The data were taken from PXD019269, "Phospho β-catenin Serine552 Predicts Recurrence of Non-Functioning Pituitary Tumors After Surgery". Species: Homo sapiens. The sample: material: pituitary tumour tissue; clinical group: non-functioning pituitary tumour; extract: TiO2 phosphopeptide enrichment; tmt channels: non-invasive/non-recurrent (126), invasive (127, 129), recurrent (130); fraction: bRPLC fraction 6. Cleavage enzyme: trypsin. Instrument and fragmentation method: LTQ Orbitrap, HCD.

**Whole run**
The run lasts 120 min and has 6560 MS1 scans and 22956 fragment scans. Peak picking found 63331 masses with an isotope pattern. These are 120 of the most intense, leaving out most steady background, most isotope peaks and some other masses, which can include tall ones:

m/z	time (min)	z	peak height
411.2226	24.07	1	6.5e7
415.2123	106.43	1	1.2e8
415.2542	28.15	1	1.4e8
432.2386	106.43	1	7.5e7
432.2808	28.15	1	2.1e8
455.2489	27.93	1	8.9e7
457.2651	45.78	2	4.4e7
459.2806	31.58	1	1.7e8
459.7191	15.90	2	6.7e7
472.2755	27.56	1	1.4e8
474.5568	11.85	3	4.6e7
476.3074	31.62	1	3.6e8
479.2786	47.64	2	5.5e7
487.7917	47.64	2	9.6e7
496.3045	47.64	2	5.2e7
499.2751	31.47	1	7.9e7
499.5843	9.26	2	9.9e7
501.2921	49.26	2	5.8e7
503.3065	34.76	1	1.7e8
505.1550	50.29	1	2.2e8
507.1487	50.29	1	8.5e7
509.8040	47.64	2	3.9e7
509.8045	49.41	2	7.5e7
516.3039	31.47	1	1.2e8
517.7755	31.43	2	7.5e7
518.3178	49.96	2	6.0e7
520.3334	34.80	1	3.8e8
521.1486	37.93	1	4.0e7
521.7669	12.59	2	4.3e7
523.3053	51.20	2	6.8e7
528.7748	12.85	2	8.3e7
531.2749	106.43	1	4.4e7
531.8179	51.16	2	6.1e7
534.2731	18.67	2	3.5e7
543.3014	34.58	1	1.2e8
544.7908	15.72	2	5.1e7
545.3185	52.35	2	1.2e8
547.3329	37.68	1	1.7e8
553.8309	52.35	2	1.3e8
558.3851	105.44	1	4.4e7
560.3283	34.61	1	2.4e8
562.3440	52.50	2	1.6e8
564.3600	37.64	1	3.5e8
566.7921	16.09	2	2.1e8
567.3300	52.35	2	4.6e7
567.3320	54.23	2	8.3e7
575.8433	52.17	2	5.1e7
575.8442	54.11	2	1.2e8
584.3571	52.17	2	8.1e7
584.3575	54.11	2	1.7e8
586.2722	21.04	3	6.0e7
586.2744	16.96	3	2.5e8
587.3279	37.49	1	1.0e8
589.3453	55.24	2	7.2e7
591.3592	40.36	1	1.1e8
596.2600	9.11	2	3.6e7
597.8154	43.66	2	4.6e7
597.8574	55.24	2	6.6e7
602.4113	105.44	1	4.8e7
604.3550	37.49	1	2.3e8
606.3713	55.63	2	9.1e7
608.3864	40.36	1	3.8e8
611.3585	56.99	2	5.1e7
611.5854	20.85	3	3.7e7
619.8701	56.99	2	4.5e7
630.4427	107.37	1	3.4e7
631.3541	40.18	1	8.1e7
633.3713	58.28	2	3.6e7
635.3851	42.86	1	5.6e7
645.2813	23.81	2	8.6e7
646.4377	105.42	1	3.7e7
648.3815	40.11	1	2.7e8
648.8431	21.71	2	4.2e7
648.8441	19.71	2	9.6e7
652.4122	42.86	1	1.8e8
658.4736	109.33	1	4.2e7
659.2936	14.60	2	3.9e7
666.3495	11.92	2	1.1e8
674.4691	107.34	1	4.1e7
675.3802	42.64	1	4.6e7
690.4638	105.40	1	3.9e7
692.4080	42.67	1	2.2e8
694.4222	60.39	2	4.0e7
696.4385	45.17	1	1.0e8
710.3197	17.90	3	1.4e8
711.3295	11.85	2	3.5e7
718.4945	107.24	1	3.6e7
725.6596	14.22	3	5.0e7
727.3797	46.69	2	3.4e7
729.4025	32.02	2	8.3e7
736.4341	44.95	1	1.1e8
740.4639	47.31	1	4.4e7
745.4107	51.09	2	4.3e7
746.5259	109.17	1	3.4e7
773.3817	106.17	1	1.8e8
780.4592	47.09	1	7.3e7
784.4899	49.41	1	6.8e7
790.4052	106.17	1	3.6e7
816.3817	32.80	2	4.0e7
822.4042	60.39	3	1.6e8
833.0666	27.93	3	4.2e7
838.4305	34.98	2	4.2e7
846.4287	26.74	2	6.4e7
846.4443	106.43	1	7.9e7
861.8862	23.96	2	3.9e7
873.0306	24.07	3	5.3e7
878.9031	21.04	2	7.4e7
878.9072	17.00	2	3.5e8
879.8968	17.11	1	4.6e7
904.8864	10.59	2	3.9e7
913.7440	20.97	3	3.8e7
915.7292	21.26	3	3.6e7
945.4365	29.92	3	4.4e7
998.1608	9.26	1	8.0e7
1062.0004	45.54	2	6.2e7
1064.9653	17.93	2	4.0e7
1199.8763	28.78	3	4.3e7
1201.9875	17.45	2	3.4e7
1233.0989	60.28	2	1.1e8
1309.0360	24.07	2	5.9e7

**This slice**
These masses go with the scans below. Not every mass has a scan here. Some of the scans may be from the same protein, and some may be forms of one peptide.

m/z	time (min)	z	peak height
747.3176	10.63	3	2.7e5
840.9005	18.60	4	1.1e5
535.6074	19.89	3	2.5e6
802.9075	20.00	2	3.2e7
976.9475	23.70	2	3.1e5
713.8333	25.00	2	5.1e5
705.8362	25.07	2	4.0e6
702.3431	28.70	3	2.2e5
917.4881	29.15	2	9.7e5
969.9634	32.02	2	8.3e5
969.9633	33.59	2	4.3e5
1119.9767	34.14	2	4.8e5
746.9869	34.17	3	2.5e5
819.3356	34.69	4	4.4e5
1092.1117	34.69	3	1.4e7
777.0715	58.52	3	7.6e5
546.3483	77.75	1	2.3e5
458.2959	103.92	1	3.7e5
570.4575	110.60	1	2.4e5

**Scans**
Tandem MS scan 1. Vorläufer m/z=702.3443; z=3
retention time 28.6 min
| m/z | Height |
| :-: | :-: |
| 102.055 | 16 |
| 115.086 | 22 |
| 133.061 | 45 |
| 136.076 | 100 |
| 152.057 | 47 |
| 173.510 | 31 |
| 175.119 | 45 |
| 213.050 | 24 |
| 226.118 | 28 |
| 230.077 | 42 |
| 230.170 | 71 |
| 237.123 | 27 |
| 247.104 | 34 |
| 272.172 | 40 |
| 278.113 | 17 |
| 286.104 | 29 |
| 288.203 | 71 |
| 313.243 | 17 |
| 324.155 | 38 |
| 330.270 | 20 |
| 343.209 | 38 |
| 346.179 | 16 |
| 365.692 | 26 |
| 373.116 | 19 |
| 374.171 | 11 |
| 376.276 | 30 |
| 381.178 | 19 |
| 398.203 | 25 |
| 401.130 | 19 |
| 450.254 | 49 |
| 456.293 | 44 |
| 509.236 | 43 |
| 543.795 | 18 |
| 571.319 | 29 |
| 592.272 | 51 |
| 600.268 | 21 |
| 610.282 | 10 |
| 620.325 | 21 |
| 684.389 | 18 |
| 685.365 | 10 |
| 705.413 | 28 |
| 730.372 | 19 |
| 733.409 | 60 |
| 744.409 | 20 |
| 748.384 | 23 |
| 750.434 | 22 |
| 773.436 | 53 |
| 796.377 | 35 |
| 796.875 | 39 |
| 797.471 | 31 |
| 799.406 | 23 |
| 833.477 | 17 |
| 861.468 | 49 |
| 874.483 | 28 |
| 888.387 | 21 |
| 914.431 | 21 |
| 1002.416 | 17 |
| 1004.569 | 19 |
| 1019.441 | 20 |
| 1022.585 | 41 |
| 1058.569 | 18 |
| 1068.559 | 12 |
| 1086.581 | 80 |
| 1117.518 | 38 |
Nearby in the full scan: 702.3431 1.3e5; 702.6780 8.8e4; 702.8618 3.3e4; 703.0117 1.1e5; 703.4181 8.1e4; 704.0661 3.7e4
Interpreted peaks: 133.061 is y1+ +N, 247.104 is y2+ +N, 1019.441 is y9+, 748.384 is b4+, 861.468 is b5+ +L, 1086.581 is b7+ +PQ, 543.795 is b7++, 230.077 is y2-NH3+, 1002.416 is y9-NH3+, 373.116 is b3-H2O+, 684.389 is b4-CH4SO+, 730.372 is b4-H2O+, 365.692 is b4-H2O++, 797.471 is b5-CH4SO+, 1022.585 is b7-CH4SO+, 102.055 is a1+, 833.477 is a5+, 324.155 is internal-PPE, 381.178 is internal-PPEG, 509.236 is internal-PPEGQ, 610.282 is internal-PPEGQT, 136.076 is immonium Y, 230.170 is whole tag
Match: ENM[Oxidation]K[TMT6plex]LPQPPEGQTYNN (likely)
From: Ubiquitin-conjugating enzyme E2 variant 2 (UBE2V2, Q15819), if the peptide is right

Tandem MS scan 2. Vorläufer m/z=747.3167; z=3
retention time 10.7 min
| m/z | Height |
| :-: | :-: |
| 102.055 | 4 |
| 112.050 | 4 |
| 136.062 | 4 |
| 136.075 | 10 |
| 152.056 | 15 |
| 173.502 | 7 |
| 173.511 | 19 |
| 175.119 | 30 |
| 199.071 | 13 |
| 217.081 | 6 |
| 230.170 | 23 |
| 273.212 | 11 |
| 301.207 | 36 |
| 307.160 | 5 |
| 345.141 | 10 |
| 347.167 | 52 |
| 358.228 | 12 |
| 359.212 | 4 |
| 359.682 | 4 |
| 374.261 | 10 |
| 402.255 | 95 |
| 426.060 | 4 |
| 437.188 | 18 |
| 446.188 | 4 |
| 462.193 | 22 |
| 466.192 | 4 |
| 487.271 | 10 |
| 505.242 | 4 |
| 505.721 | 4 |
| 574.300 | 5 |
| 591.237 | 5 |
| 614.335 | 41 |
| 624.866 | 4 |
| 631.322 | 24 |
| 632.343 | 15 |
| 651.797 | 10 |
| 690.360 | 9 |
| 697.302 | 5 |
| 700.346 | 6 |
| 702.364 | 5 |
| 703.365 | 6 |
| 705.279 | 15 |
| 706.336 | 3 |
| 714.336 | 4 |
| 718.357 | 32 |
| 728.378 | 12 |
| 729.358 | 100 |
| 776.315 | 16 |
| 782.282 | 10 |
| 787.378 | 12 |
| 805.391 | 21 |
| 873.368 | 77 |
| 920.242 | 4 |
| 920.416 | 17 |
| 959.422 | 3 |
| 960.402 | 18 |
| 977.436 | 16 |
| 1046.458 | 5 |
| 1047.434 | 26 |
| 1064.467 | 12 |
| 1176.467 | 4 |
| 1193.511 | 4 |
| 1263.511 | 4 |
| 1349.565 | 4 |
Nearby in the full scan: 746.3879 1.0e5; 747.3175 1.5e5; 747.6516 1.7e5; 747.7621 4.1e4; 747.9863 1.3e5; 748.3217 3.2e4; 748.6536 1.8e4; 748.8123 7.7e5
Interpreted peaks: 175.119 is y1+ +R, 805.391 is y7+, 920.416 is y8+ +D, 358.228 is b2+ +[TMT6plex]-GA, 631.322 is b5+ +GDT, 787.378 is y7-H2O+, 102.055 is immonium E, 230.170 is whole tag
Match: [TMT6plex]-GAGDTDEEGEEDAFEDAPR picked at isotope +1 (long shot); else [TMT6plex]-PSC[Carbamidomethyl]C[Carbamidomethyl]QTTC[Carbamidomethyl]C[Carbamidomethyl]RTTC[Carbamidomethyl]YR (long shot)
Different peptides fit this precursor.
From: Formin-2 (FMN2, Q9NZ56), if the peptide is right

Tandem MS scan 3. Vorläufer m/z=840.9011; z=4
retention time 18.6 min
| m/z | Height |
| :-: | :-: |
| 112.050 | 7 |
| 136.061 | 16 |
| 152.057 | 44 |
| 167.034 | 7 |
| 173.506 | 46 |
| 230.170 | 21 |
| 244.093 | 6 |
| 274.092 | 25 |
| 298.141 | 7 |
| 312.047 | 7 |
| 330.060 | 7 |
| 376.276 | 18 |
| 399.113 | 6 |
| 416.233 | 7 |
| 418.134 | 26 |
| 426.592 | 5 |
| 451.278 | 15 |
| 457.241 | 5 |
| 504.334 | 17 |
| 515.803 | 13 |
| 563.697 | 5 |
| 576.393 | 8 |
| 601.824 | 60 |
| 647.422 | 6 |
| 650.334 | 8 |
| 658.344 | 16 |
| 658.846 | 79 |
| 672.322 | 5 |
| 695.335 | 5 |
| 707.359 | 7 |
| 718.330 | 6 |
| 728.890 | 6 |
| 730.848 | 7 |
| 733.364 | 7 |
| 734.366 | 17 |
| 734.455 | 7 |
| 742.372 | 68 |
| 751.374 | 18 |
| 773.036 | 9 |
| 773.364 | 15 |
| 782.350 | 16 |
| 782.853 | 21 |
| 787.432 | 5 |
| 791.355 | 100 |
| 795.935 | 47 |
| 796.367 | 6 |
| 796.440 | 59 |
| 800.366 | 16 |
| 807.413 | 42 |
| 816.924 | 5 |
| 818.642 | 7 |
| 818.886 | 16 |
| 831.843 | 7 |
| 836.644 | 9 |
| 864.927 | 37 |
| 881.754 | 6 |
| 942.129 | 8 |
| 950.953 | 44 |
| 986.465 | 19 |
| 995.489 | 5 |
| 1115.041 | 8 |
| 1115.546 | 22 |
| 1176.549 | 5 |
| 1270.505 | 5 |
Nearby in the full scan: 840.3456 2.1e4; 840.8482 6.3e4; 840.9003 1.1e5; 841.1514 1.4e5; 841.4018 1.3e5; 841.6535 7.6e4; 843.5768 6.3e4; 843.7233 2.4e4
Interpreted peaks: 742.372 is y11++, 773.364 is b12++, 733.364 is y11-H2O++, 230.170 is whole tag
Match: [TMT6plex]-LETRAGEEDEGEEDSDSDYEISAK[TMT6plex]AR picked at isotope +1 (toss-up)
From: NBAS subunit of NRZ tethering complex (NBAS, A2RRP1), if the peptide is right

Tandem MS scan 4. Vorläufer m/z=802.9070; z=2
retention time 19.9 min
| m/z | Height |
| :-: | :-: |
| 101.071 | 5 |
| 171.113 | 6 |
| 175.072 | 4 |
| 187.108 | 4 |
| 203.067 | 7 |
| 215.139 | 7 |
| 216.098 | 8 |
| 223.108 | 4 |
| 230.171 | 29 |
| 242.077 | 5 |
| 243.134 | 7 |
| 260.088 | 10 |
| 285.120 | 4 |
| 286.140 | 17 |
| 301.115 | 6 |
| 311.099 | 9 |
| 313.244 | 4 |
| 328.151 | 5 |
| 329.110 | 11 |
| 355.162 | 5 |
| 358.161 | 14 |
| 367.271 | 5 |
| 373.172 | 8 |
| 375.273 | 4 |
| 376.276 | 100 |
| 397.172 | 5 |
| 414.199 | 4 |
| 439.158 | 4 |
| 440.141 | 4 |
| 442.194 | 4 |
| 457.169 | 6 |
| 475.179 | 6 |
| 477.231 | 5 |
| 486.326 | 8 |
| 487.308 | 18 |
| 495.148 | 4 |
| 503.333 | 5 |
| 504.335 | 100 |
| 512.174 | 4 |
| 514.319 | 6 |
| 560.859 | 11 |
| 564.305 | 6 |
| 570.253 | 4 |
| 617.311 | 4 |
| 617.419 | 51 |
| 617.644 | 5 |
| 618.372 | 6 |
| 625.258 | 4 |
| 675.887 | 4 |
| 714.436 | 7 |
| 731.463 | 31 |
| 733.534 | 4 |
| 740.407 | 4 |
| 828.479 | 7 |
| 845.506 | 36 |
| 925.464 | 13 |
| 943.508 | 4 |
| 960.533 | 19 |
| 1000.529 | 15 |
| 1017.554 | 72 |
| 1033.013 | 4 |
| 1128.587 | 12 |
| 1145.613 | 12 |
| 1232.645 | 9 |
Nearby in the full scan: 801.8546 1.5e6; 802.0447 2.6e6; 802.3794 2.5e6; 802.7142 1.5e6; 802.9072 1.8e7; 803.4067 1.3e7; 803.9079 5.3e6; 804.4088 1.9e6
Interpreted peaks: 376.276 is y1+ +K[TMT6plex], 504.335 is y2+ +Q, 617.419 is y3+ +L, 731.463 is y4+ +N, 845.506 is y5+ +N, 960.533 is y6+ +D, 1017.554 is y7+ +G, 1145.613 is y8+ +Q, 1232.645 is y9+ +S, 171.113 is b2+ +IG, 286.140 is b3+ +D, 373.172 is b4+ +S, 486.326 is y2-H2O+, 487.308 is y2-NH3+, 714.436 is y4-NH3+, 828.479 is y5-NH3+, 943.508 is y6-NH3+, 1000.529 is y7-NH3+, 1128.587 is y8-NH3+, 564.305 is y8-H2O++, 355.162 is b4-H2O+, 442.194 is b5-H2O+, 570.253 is b6-H2O+, 175.072 is internal-SS, 203.067 is internal-DS, 216.098 is internal-SQ, 242.077 is internal-GDS-H2O, 260.088 is internal-GDS, 301.115 is internal-QGD, 101.071 is immonium Q, 230.171 is whole tag
Match: IGDSSQGDNNLQK[TMT6plex] (near certain)
From: Ubiquitin-protein ligase E3A (UBE3A, Q05086)

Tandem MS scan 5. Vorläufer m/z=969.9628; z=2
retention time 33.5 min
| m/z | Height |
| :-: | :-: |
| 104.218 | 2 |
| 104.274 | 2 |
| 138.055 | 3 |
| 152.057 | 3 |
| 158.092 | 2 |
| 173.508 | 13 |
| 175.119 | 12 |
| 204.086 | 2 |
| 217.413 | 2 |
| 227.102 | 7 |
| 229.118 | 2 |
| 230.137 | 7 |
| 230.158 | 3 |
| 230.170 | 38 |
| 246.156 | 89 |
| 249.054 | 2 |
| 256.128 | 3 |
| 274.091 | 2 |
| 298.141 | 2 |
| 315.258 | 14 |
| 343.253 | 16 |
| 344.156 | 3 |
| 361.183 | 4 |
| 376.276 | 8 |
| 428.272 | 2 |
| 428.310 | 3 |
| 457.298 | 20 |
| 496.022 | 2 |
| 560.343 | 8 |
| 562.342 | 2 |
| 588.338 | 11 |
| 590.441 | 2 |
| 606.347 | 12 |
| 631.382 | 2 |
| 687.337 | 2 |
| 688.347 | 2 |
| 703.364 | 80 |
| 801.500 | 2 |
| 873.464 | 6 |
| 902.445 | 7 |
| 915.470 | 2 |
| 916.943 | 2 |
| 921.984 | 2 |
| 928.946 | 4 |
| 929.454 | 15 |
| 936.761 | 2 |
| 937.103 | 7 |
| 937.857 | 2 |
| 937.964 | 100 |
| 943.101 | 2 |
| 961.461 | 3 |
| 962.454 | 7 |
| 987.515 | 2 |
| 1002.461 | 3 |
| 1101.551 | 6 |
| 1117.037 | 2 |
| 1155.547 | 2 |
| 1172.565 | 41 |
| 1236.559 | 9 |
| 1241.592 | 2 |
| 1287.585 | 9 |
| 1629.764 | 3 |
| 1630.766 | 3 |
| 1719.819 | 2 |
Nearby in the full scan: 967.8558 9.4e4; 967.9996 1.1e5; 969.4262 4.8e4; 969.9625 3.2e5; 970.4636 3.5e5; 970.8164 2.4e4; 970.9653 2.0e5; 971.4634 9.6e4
Interpreted peaks: 175.119 is y1+ +R, 246.156 is y2+ +A, 361.183 is y3+ +D, 1236.559 is y12+, 343.253 is b1+ +[TMT6plex]-I, 457.298 is b2+ +N, 588.338 is b3+ +M, 703.364 is b4+ +N[Deamidated], 873.464 is b6+ +GI, 987.515 is b7+ +N, 1101.551 is b8+ +N, 158.092 is y1-NH3+, 344.156 is y3-NH3+, 687.337 is y7-CH4SO+, 1002.461 is y10-CH4SO+, 1172.565 is y12-CH4SO+, 1287.585 is y13-CH4SO+, 1629.764 is b14-CH4SO+, 315.258 is a1+, 560.343 is a3+, 937.964 is parent-CH4SO++, 961.461 is parent-NH3++, 230.170 is whole tag, 1630.766 is b14-CH4SO+ iso1
Match: [TMT6plex]-INMN[Deamidated]GINNSSGM[Oxidation]VDAR (near certain)
From: Ubiquitin-conjugating enzyme E2 variant 2 (UBE2V2, Q15819)

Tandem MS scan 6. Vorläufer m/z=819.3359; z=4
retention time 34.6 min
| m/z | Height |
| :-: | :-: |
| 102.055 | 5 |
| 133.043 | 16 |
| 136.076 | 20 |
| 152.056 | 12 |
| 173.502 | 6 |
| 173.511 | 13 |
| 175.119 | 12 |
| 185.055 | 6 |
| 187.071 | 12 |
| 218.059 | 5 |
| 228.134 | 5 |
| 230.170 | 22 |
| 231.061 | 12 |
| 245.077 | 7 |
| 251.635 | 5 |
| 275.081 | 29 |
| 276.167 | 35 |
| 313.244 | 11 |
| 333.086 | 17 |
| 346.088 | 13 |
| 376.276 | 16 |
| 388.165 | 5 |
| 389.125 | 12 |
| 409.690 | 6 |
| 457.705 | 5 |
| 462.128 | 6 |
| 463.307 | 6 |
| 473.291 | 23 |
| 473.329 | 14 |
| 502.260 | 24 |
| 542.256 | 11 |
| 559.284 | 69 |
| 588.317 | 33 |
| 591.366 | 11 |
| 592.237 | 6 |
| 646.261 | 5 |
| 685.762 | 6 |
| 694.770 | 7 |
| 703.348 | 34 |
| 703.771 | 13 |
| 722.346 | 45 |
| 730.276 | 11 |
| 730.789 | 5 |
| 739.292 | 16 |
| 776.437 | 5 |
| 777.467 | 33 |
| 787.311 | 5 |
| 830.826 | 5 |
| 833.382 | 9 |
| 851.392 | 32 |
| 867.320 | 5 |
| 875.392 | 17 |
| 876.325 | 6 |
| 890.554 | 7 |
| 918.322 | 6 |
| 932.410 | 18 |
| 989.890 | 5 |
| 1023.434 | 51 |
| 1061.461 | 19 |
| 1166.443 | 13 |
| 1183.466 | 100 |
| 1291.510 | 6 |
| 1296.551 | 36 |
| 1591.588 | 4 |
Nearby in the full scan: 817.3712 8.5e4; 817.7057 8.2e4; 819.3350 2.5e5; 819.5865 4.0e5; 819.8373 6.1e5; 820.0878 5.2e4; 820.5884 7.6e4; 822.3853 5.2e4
Interpreted peaks: 175.119 is y1+ +R, 276.167 is y2+ +T, 502.260 is y4+ +PE, 251.635 is y4++, 559.284 is y5+ +G, 722.346 is y6+ +Y, 851.392 is y7+ +E, 1023.434 is y9+ +GD, 1183.466 is y10+ +C[Carbamidomethyl], 592.237 is y10++, 1296.551 is y11+ +I, 473.291 is b2+ +DK[TMT6plex], 588.317 is b3+ +D, 703.348 is b4+ +D, 409.690 is b5++ +D, 875.392 is b6+ +G, 932.410 is b7+ +G, 1061.461 is b8+ +E, 1291.510 is b10+ +DD, 646.261 is b10++, 703.771 is b11++ +D, 739.292 is b12++ +A, 876.325 is b14++ +NC[Carbamidomethyl], 989.890 is b16++ +NL, 542.256 is y5-NH3+, 833.382 is y7-H2O+, 1166.443 is y10-NH3+, 457.705 is b7-H2O++, 694.770 is b11-H2O++, 730.276 is b12-H2O++, 787.311 is b13-H2O++, 867.320 is b14-H2O++, 187.071 is internal-GE, 218.059 is internal-C[Carbamidomethyl]G, 228.134 is internal-NL, 231.061 is internal-DD, 245.077 is internal-ED, 275.081 is internal-NC[Carbamidomethyl], 333.086 is internal-C[Carbamidomethyl]GD, 346.088 is internal-DDD, 388.165 is internal-C[Carbamidomethyl]NL, 389.125 is internal-NC[Carbamidomethyl]N, 462.128 is internal-C[Carbamidomethyl]GDE, 102.055 is immonium E, 133.043 is immonium C(cam), 136.076 is immonium Y, 230.170 is whole tag
Match: DK[TMT6plex]DDDGGEDDDANC[Carbamidomethyl]NLIC[Carbamidomethyl]GDEYGPETR (likely); else K[TMT6plex]DDDDGGEDDDANC[Carbamidomethyl]NLIC[Carbamidomethyl]GDEYGPETR (long shot)
These differ by one swap of neighbours.
From: ATP-dependent RNA helicase A (DHX9, Q08211), if the peptide is right

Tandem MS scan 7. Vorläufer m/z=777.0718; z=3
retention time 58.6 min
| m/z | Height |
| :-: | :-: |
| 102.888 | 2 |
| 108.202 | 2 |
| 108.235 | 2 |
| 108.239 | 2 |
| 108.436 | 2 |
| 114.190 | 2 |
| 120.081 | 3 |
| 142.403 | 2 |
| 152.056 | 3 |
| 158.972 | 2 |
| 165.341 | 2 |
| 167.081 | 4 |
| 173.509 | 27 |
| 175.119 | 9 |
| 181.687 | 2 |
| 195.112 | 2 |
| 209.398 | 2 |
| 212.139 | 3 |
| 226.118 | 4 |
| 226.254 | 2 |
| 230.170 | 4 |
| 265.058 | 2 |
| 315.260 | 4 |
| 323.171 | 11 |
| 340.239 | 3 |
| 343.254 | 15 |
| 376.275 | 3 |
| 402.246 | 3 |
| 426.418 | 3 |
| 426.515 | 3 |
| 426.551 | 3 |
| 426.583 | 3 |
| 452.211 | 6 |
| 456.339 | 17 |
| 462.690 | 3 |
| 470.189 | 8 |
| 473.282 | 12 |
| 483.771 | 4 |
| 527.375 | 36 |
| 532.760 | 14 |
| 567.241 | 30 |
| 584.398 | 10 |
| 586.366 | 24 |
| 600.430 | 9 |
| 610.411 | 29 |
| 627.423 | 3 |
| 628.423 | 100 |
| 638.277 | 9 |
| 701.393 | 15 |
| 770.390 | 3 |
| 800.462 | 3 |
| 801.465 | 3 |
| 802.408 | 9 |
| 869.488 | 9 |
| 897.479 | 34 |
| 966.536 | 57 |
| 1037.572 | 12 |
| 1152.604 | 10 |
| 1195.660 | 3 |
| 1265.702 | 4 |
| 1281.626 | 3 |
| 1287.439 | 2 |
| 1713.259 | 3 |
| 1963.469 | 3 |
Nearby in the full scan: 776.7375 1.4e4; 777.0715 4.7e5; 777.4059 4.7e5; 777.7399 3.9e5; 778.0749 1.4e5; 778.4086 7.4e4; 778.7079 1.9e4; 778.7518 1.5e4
Interpreted peaks: 175.119 is y1+ +R, 402.246 is y3+ +NI, 473.282 is y4+ +A, 586.366 is y5+ +I, 701.393 is y6+ +D, 800.462 is y7+ +V, 532.760 is y9++ +PS[Phospho], 343.254 is b1+ +[TMT6plex]-I, 456.339 is b2+ +L, 527.375 is b3+ +A, 628.423 is b4+ +T, 1265.702 is b10+, 869.488 is y8-H3PO4+, 966.536 is y9-H3PO4+, 483.771 is y9-H3PO4++, 1037.572 is y10-H3PO4+, 1152.604 is y11-H3PO4+, 802.408 is y15-H3PO4++, 610.411 is b4-H2O+, 315.260 is a1+, 600.430 is a4+, 195.112 is internal-PP, 226.118 is internal-PQ, 265.058 is internal-PS[Phospho], 323.171 is internal-PPQ, 452.211 is internal-PPQE, 470.189 is internal-PQED, 567.241 is internal-PPQED, 638.277 is internal-PPQEDA, 230.170 is whole tag
Match: [TMT6plex]-ILATPPQEDAPS[Phospho]VDIANIR (near certain)
From: Transketolase (TKT, P29401)

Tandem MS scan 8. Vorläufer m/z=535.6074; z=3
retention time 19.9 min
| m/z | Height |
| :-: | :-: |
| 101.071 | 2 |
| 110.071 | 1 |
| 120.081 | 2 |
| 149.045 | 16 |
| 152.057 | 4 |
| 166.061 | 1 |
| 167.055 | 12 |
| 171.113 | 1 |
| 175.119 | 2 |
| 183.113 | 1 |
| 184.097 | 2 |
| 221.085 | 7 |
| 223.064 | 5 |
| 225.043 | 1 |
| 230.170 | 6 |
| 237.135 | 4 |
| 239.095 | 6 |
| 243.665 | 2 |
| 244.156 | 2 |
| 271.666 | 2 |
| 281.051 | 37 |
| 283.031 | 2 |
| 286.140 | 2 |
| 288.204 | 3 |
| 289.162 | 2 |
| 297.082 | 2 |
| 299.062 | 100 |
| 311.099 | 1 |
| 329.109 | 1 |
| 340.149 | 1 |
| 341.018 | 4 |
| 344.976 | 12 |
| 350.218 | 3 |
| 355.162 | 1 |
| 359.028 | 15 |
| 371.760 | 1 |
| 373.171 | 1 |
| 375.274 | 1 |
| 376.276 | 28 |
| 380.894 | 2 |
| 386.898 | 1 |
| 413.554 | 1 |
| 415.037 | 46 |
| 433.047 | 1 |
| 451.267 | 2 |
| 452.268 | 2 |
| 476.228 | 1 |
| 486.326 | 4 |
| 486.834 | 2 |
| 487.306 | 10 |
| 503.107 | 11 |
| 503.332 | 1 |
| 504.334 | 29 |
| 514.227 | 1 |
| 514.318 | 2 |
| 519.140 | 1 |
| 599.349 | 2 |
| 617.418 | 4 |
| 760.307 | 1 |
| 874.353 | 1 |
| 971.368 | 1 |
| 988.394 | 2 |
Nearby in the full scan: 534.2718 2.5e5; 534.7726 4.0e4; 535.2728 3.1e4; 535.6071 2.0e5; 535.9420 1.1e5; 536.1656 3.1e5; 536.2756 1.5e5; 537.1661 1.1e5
Same neutral mass as scan 4, at another charge and at about the same time. Recurring here: that scan's b2+, b3+, b4+, y1+, y2+ and y3+.
Interpreted peaks: 376.276 is y1+ +K[TMT6plex], 504.334 is y2+ +Q, 617.418 is y3+ +L, 171.113 is b2+ +IG, 286.140 is b3+ +D, 373.171 is b4+ +S, 760.307 is b8+, 874.353 is b9+ +N, 988.394 is b10+ +N, 486.326 is y2-H2O+, 487.306 is y2-NH3+, 244.156 is y2-NH3++, 355.162 is b4-H2O+, 971.368 is b10-NH3+, 101.071 is immonium Q, 230.170 is whole tag
Match: IGDSSQGDNNLQK[TMT6plex] (near certain)
From: Ubiquitin-protein ligase E3A (UBE3A, Q05086)

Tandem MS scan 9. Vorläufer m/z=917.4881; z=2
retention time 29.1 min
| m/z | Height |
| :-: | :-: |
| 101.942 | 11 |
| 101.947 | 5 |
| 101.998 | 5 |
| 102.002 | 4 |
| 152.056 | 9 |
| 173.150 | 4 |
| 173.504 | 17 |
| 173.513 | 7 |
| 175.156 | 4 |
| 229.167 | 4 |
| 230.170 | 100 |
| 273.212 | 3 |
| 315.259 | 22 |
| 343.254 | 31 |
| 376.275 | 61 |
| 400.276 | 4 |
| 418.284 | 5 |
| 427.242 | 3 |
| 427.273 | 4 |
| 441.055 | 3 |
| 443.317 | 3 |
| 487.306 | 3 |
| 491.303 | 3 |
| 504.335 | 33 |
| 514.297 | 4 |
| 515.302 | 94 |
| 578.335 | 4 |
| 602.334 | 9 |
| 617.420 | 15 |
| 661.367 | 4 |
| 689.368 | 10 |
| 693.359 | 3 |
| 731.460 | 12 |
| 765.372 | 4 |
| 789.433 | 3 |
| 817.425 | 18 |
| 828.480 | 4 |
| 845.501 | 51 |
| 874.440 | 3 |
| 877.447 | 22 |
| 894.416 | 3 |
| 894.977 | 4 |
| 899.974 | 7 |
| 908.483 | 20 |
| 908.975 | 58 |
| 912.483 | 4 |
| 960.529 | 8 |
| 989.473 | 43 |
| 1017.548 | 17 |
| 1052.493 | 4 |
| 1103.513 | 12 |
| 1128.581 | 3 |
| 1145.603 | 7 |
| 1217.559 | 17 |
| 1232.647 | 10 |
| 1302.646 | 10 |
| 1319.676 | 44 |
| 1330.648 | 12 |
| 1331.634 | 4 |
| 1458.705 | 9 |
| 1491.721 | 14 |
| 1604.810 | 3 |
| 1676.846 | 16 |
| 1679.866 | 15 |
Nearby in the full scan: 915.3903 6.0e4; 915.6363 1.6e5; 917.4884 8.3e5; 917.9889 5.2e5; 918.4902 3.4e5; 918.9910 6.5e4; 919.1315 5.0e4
Compared with scan 8, this peptide measures about 229.16 Da heavier. Shared peaks include scan 8's y1+, y2+ and y3+. Moved by the same mass: that scan's b2+ to 400.276, b3+ to 515.302, b4+ to 602.334, b8+ to 989.473, b9+ to 1103.513.
Interpreted peaks: 376.275 is y1+ +K[TMT6plex], 504.335 is y2+ +Q, 617.420 is y3+ +L, 731.460 is y4+ +N, 845.501 is y5+ +N, 960.529 is y6+ +D, 1017.548 is y7+ +G, 1145.603 is y8+ +Q, 1232.647 is y9+ +S, 1319.676 is y10+ +S, 1491.721 is y12+ +GD, 343.254 is b1+ +[TMT6plex]-I, 400.276 is b2+ +G, 515.302 is b3+ +D, 602.334 is b4+ +S, 689.368 is b5+ +S, 817.425 is b6+ +Q, 874.440 is b7+ +G, 989.473 is b8+ +D, 1103.513 is b9+ +N, 1217.559 is b10+ +N, 1330.648 is b11+ +L, 1458.705 is b12+ +Q, 828.480 is y5-NH3+, 1128.581 is y8-NH3+, 1302.646 is y10-NH3+, 315.259 is a1+, 487.306 is a3+, 661.367 is a5+, 789.433 is a6+, 908.483 is parent-H2O++, 908.975 is parent-NH3++, 230.170 is whole tag
Match: [TMT6plex]-IGDSSQGDNNLQK[TMT6plex] (near certain)
From: Ubiquitin-protein ligase E3A (UBE3A, Q05086)

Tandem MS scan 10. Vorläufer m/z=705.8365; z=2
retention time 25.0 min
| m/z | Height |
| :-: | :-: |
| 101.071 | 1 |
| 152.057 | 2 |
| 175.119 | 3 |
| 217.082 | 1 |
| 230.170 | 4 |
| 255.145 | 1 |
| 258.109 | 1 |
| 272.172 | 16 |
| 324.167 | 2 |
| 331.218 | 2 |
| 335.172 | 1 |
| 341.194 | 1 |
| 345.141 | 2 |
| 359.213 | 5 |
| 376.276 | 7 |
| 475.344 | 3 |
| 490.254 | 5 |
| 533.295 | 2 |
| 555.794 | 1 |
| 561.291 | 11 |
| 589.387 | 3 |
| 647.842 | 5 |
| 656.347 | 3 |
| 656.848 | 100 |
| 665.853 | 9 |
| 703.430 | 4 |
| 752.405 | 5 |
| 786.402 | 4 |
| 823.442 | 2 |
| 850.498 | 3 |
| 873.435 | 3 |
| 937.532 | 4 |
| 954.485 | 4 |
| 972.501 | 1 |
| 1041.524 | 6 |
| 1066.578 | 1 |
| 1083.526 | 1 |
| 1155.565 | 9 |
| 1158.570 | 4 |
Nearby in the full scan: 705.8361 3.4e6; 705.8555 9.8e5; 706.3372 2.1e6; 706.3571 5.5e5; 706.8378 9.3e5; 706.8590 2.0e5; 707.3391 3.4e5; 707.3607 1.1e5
Interpreted peaks: 175.119 is y1+ +R, 272.172 is y2+ +P, 359.213 is b1+ +[TMT6plex]-E, 490.254 is b2+ +M, 561.291 is b3+ +A, 786.402 is b5+ +PQ, 873.435 is b6+ +S, 972.501 is b7+ +V, 255.145 is y2-NH3+, 341.194 is y3-H3PO4+, 752.405 is y7-H3PO4+, 823.442 is y8-H3PO4+, 954.485 is b7-H2O+, 1041.524 is b8-H3PO4+, 331.218 is a1+, 533.295 is a3+, 656.848 is parent-H3PO4++, 101.071 is immonium Q, 230.170 is whole tag
Match: [TMT6plex]-EMAPQSVS[Phospho]PR (near certain)
From: Prospero homeobox protein 1 (PROX1, Q92786)

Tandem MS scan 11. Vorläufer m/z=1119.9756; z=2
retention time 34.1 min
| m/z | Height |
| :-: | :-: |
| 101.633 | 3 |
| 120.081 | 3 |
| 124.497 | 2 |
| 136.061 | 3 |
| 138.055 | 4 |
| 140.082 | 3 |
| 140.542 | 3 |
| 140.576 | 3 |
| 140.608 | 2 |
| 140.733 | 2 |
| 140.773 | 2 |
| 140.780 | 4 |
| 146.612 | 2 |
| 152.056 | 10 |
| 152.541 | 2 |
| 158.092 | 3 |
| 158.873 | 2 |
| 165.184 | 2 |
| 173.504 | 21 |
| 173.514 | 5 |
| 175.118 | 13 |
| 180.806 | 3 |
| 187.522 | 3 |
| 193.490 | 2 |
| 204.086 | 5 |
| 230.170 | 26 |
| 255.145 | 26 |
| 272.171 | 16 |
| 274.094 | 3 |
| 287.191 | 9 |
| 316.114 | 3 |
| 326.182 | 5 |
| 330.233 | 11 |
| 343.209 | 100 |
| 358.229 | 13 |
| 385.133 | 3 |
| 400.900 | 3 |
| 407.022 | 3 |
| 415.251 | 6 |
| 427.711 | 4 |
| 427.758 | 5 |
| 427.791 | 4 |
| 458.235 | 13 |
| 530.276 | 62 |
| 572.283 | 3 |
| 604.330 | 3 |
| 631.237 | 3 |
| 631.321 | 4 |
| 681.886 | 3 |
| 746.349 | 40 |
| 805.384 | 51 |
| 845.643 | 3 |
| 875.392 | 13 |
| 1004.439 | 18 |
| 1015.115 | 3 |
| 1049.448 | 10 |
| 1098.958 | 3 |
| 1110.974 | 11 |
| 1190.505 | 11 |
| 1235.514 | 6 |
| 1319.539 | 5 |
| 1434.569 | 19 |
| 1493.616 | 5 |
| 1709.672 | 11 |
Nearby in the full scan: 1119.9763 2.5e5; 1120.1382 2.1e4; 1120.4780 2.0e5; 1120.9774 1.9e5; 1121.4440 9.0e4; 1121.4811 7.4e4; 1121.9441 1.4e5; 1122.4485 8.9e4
Interpreted peaks: 175.118 is y1+ +R, 272.171 is y2+ +P, 343.209 is y3+ +A, 458.235 is y4+ +D, 805.384 is y7+ +AFE, 1049.448 is y9+ +ED, 1235.514 is y11+ +GE, 1493.616 is y13+ +EE, 1709.672 is y15+ +TD, 287.191 is b1+ +[TMT6plex]-G, 358.229 is b2+ +A, 415.251 is b3+ +G, 530.276 is b4+ +D, 631.321 is b5+ +T, 746.349 is b6+ +D, 875.392 is b7+ +E, 1004.439 is b8+ +E, 1190.505 is b10+ +GE, 1319.539 is b11+ +E, 1434.569 is b12+ +D, 158.092 is y1-NH3+, 255.145 is y2-NH3+, 326.182 is y3-NH3+, 330.233 is a2+, 1110.974 is parent-H2O++, 316.114 is internal-EEG, 120.081 is immonium F, 230.170 is whole tag
Match: [TMT6plex]-GAGDTDEEGEEDAFEDAPR (near certain)
From: Formin-2 (FMN2, Q9NZ56)

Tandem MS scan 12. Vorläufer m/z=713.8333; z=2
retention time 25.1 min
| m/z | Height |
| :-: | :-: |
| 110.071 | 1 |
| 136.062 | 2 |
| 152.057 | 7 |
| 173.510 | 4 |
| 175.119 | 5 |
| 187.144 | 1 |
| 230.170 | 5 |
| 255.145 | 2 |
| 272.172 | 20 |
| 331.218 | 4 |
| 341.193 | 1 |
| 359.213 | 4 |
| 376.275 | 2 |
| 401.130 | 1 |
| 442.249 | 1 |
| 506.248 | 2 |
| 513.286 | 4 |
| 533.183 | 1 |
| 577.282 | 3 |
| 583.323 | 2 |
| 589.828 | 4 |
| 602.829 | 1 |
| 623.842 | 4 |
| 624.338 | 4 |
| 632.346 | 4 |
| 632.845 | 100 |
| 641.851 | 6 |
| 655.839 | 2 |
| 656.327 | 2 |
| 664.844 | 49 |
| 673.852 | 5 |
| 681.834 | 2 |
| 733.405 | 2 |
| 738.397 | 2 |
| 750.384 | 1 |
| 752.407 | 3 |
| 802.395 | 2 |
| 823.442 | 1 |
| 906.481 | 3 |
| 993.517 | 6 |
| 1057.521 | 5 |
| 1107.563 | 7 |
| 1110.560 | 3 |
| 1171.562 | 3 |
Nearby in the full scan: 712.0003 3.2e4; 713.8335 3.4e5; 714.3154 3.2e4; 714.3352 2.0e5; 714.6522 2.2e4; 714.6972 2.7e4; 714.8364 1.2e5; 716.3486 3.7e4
Compared with scan 10, this peptide measures about 15.99 Da heavier. Shared peaks include that scan's b1+, y1+ and y2+. Shifted by that mass: scan 10's b2+ to 506.248, b3+ to 577.282, b5+ to 802.395.
Interpreted peaks: 175.119 is y1+ +R, 272.172 is y2+ +P, 359.213 is b1+ +[TMT6plex]-E, 506.248 is b2+ +M[Oxidation], 577.282 is b3+ +A, 802.395 is b5+ +PQ, 255.145 is y2-NH3+, 341.193 is y3-H3PO4+, 752.407 is y7-H3PO4+, 823.442 is y8-H3PO4+, 442.249 is b2-CH4SO+, 513.286 is b3-CH4SO+, 656.327 is b4-H2O+, 738.397 is b5-CH4SO+, 1057.521 is b8-H3PO4+, 331.218 is a1+, 664.844 is parent-H3PO4++, 681.834 is parent-CH4SO++, 230.170 is whole tag
Match: [TMT6plex]-EM[Oxidation]APQSVS[Phospho]PR (very likely)
From: Prospero homeobox protein 1 (PROX1, Q92786)

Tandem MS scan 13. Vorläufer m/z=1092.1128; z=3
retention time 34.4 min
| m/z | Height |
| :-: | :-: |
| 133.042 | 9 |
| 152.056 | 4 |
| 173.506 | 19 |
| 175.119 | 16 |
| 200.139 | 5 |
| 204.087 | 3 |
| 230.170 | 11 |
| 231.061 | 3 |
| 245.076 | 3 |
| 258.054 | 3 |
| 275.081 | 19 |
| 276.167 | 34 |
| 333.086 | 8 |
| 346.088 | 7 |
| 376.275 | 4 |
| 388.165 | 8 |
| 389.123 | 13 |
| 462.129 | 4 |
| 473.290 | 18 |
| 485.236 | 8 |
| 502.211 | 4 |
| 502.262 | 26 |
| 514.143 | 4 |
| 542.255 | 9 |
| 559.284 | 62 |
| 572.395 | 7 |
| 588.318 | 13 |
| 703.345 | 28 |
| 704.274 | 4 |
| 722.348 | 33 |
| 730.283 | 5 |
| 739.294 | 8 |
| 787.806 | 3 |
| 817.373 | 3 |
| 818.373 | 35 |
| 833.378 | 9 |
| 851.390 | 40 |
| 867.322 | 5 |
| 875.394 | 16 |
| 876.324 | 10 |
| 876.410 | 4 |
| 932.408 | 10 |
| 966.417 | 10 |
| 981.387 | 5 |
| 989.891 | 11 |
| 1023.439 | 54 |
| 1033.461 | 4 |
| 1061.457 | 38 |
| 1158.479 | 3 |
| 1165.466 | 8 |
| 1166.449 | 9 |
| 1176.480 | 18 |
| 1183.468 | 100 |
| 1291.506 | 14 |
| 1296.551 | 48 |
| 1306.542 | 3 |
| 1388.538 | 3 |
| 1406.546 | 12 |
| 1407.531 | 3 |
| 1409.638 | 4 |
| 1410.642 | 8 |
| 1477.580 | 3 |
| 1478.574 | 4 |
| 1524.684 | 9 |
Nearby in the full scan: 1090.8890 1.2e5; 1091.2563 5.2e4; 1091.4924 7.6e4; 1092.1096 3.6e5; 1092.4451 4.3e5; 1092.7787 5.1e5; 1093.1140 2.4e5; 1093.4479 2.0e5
Interpreted peaks: 175.119 is y1+ +R, 276.167 is y2+ +T, 502.262 is y4+ +PE, 559.284 is y5+ +G, 722.348 is y6+ +Y, 851.390 is y7+ +E, 966.417 is y8+ +D, 1023.439 is y9+ +G, 1183.468 is y10+ +C[Carbamidomethyl], 1296.551 is y11+ +I, 1409.638 is y12+ +L, 473.290 is b2+ +DK[TMT6plex], 588.318 is b3+ +D, 703.345 is b4+ +D, 818.373 is b5+ +D, 875.394 is b6+ +G, 932.408 is b7+ +G, 1061.457 is b8+ +E, 1176.480 is b9+ +D, 1291.506 is b10+ +D, 1406.546 is b11+ +D, 1477.580 is b12+ +A, 739.294 is b12++, 876.324 is b14++ +NC[Carbamidomethyl], 989.891 is b16++ +NL, 485.236 is y4-NH3+, 542.255 is y5-NH3+, 833.378 is y7-H2O+, 1165.466 is y10-H2O+, 1166.449 is y10-NH3+, 1158.479 is b9-H2O+, 1388.538 is b11-H2O+, 730.283 is b12-H2O++, 787.806 is b13-NH3++, 867.322 is b14-H2O++, 981.387 is b16-NH3++, 1033.461 is a8+, 231.061 is internal-DD, 245.076 is internal-ED, 275.081 is internal-NC[Carbamidomethyl], 333.086 is internal-C[Carbamidomethyl]GD, 346.088 is internal-DDD, 388.165 is internal-C[Carbamidomethyl]NL, 389.123 is internal-NC[Carbamidomethyl]N, 462.129 is internal-C[Carbamidomethyl]GDE, 502.211 is internal-NC[Carbamidomethyl]NL, 133.042 is immonium C(cam), 230.170 is whole tag, 1478.574 is b12+ iso1
Match: DK[TMT6plex]DDDGGEDDDANC[Carbamidomethyl]NLIC[Carbamidomethyl]GDEYGPETR (near certain)
From: ATP-dependent RNA helicase A (DHX9, Q08211)

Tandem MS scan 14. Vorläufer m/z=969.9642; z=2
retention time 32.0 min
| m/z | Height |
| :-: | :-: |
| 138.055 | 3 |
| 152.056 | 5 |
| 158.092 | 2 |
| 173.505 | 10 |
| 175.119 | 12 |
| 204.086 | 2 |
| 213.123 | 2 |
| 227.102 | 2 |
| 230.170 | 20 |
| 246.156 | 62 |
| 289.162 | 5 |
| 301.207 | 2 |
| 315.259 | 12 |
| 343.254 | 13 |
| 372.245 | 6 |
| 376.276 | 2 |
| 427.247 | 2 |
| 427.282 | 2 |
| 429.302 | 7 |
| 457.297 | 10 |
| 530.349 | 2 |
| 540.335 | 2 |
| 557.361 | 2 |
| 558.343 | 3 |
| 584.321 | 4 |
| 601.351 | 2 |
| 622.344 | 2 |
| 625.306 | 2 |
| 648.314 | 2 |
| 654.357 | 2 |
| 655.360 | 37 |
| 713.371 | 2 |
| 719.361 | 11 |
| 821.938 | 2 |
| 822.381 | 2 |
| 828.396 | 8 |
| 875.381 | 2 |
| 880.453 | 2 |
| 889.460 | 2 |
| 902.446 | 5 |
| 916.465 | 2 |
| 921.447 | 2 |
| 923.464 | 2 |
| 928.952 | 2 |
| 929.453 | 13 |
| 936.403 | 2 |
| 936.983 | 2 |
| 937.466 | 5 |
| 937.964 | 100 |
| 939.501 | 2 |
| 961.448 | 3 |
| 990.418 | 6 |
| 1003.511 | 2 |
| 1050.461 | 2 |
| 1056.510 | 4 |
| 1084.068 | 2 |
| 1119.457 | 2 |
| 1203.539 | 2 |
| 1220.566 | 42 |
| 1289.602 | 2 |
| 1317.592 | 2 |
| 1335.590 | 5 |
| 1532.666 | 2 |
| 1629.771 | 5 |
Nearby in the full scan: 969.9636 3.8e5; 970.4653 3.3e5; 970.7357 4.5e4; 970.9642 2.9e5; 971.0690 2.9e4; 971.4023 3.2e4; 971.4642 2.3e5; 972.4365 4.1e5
Same precursor as scan 5, but 2 min earlier. A modification may sit on another residue here, which would move the fragments between the two sites. Shared peaks include that scan's b1+, b2+, y1+ and y2+.
Interpreted peaks: 175.119 is y1+ +R, 246.156 is y2+ +A, 648.314 is y6+, 822.381 is y8+ +SS, 1050.461 is y10+ +NN, 1220.566 is y12+ +GI, 1335.590 is y13+ +N[Deamidated], 343.254 is b1+ +[TMT6plex]-I, 457.297 is b2+ +N, 719.361 is b4+ +M[Oxidation]N[Deamidated], 889.460 is b6+ +GI, 1003.511 is b7+ +N, 158.092 is y1-NH3+, 1203.539 is y12-NH3+, 1317.592 is y13-H2O+, 1532.666 is y15-CH4SO+, 540.335 is b3-CH4SO+, 655.360 is b4-CH4SO+, 1629.771 is b14-CH4SO+, 315.259 is a1+, 429.302 is a2+, 937.964 is parent-CH4SO++, 961.448 is parent-NH3++, 230.170 is whole tag
Match: [TMT6plex]-INM[Oxidation]N[Deamidated]GINNSSGMVDAR (near certain)
From: Ubiquitin-conjugating enzyme E2 variant 2 (UBE2V2, Q15819)

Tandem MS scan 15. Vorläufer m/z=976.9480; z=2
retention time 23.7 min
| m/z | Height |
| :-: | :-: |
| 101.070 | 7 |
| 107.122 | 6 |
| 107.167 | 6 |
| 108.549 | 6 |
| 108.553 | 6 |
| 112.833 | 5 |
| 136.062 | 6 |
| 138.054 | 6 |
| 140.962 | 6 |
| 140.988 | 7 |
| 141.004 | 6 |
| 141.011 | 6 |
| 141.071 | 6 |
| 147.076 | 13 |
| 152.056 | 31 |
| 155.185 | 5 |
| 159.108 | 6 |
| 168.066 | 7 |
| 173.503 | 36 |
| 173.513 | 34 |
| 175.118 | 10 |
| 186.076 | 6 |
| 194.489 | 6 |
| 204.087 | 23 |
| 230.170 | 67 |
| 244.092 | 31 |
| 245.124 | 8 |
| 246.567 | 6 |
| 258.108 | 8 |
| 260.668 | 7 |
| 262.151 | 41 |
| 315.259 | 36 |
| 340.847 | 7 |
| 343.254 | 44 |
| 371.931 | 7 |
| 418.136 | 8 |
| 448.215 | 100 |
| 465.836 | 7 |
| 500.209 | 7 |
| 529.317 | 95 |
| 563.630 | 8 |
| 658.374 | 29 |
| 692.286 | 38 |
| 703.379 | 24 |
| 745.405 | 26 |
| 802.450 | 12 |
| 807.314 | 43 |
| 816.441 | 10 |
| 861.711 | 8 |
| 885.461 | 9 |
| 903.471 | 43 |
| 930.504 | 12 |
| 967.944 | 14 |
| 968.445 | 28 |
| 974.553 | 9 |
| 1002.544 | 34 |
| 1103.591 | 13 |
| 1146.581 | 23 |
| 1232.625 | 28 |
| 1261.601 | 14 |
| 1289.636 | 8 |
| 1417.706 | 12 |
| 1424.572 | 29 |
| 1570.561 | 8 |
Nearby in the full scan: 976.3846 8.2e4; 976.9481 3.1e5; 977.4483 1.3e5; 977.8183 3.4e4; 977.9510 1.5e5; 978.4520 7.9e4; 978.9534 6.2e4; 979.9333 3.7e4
Interpreted peaks: 175.118 is y1+ +R, 262.151 is y2+ +S, 448.215 is y4+ +GE, 692.286 is y6+ +ED, 807.314 is y7+ +D, 1424.572 is y13+, 343.254 is b1+ +[TMT6plex]-I, 529.317 is b3+ +AD, 703.379 is b5+ +SS, 802.450 is b6+ +V, 930.504 is b7+ +Q, 1146.581 is b9+ +TD, 1261.601 is b10+ +D, 245.124 is y2-NH3+, 315.259 is a1+, 967.944 is parent-H2O++, 101.070 is immonium Q, 230.170 is whole tag, 968.445 is parent-H2O++ iso1
Match: [TMT6plex]-IADSSVQTDDEDGESR (near certain)
From: Protein bassoon (BSN, Q9UPA5)

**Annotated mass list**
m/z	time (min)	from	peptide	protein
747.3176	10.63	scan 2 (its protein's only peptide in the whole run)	[TMT6plex]-GAGDTDEEGEEDAFEDAPR picked at isotope +1 (only a guess)	FMN2, if the peptide is right (rests on one peptide)
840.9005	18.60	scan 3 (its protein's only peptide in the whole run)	[TMT6plex]-LETRAGEEDEGEEDSDSDYEISAK[TMT6plex]AR picked at isotope +1 (uncertain)	NBAS, if the peptide is right (rests on one peptide)
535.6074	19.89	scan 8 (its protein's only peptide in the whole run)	IGDSSQGDNNLQK[TMT6plex]	UBE3A (rests on one peptide)
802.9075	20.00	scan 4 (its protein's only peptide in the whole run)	IGDSSQGDNNLQK[TMT6plex]	UBE3A (rests on one peptide)
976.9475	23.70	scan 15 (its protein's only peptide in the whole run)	[TMT6plex]-IADSSVQTDDEDGESR	BSN (rests on one peptide)
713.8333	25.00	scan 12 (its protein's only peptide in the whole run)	[TMT6plex]-EM[Oxidation]APQSVS[Phospho]PR	PROX1 (rests on one peptide)
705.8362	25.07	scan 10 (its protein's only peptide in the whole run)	[TMT6plex]-EMAPQSVS[Phospho]PR	PROX1 (rests on one peptide)
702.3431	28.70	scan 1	ENM[Oxidation]K[TMT6plex]LPQPPEGQTYNN (uncertain)	UBE2V2, if the peptide is right
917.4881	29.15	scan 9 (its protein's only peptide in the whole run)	[TMT6plex]-IGDSSQGDNNLQK[TMT6plex]	UBE3A (rests on one peptide)
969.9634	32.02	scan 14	[TMT6plex]-INM[Oxidation]N[Deamidated]GINNSSGMVDAR	UBE2V2
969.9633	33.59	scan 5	[TMT6plex]-INMN[Deamidated]GINNSSGM[Oxidation]VDAR	UBE2V2
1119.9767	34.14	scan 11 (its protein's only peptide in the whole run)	[TMT6plex]-GAGDTDEEGEEDAFEDAPR	FMN2 (rests on one peptide)
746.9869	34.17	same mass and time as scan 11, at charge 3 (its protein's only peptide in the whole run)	[TMT6plex]-GAGDTDEEGEEDAFEDAPR	FMN2 (rests on one peptide)
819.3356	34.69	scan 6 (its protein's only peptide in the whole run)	DK[TMT6plex]DDDGGEDDDANC[Carbamidomethyl]NLIC[Carbamidomethyl]GDEYGPETR (uncertain)	DHX9, if the peptide is right (rests on one peptide)
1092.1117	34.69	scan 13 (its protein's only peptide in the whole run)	DK[TMT6plex]DDDGGEDDDANC[Carbamidomethyl]NLIC[Carbamidomethyl]GDEYGPETR	DHX9 (rests on one peptide)
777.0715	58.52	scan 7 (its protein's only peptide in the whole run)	[TMT6plex]-ILATPPQEDAPS[Phospho]VDIANIR	TKT (rests on one peptide)
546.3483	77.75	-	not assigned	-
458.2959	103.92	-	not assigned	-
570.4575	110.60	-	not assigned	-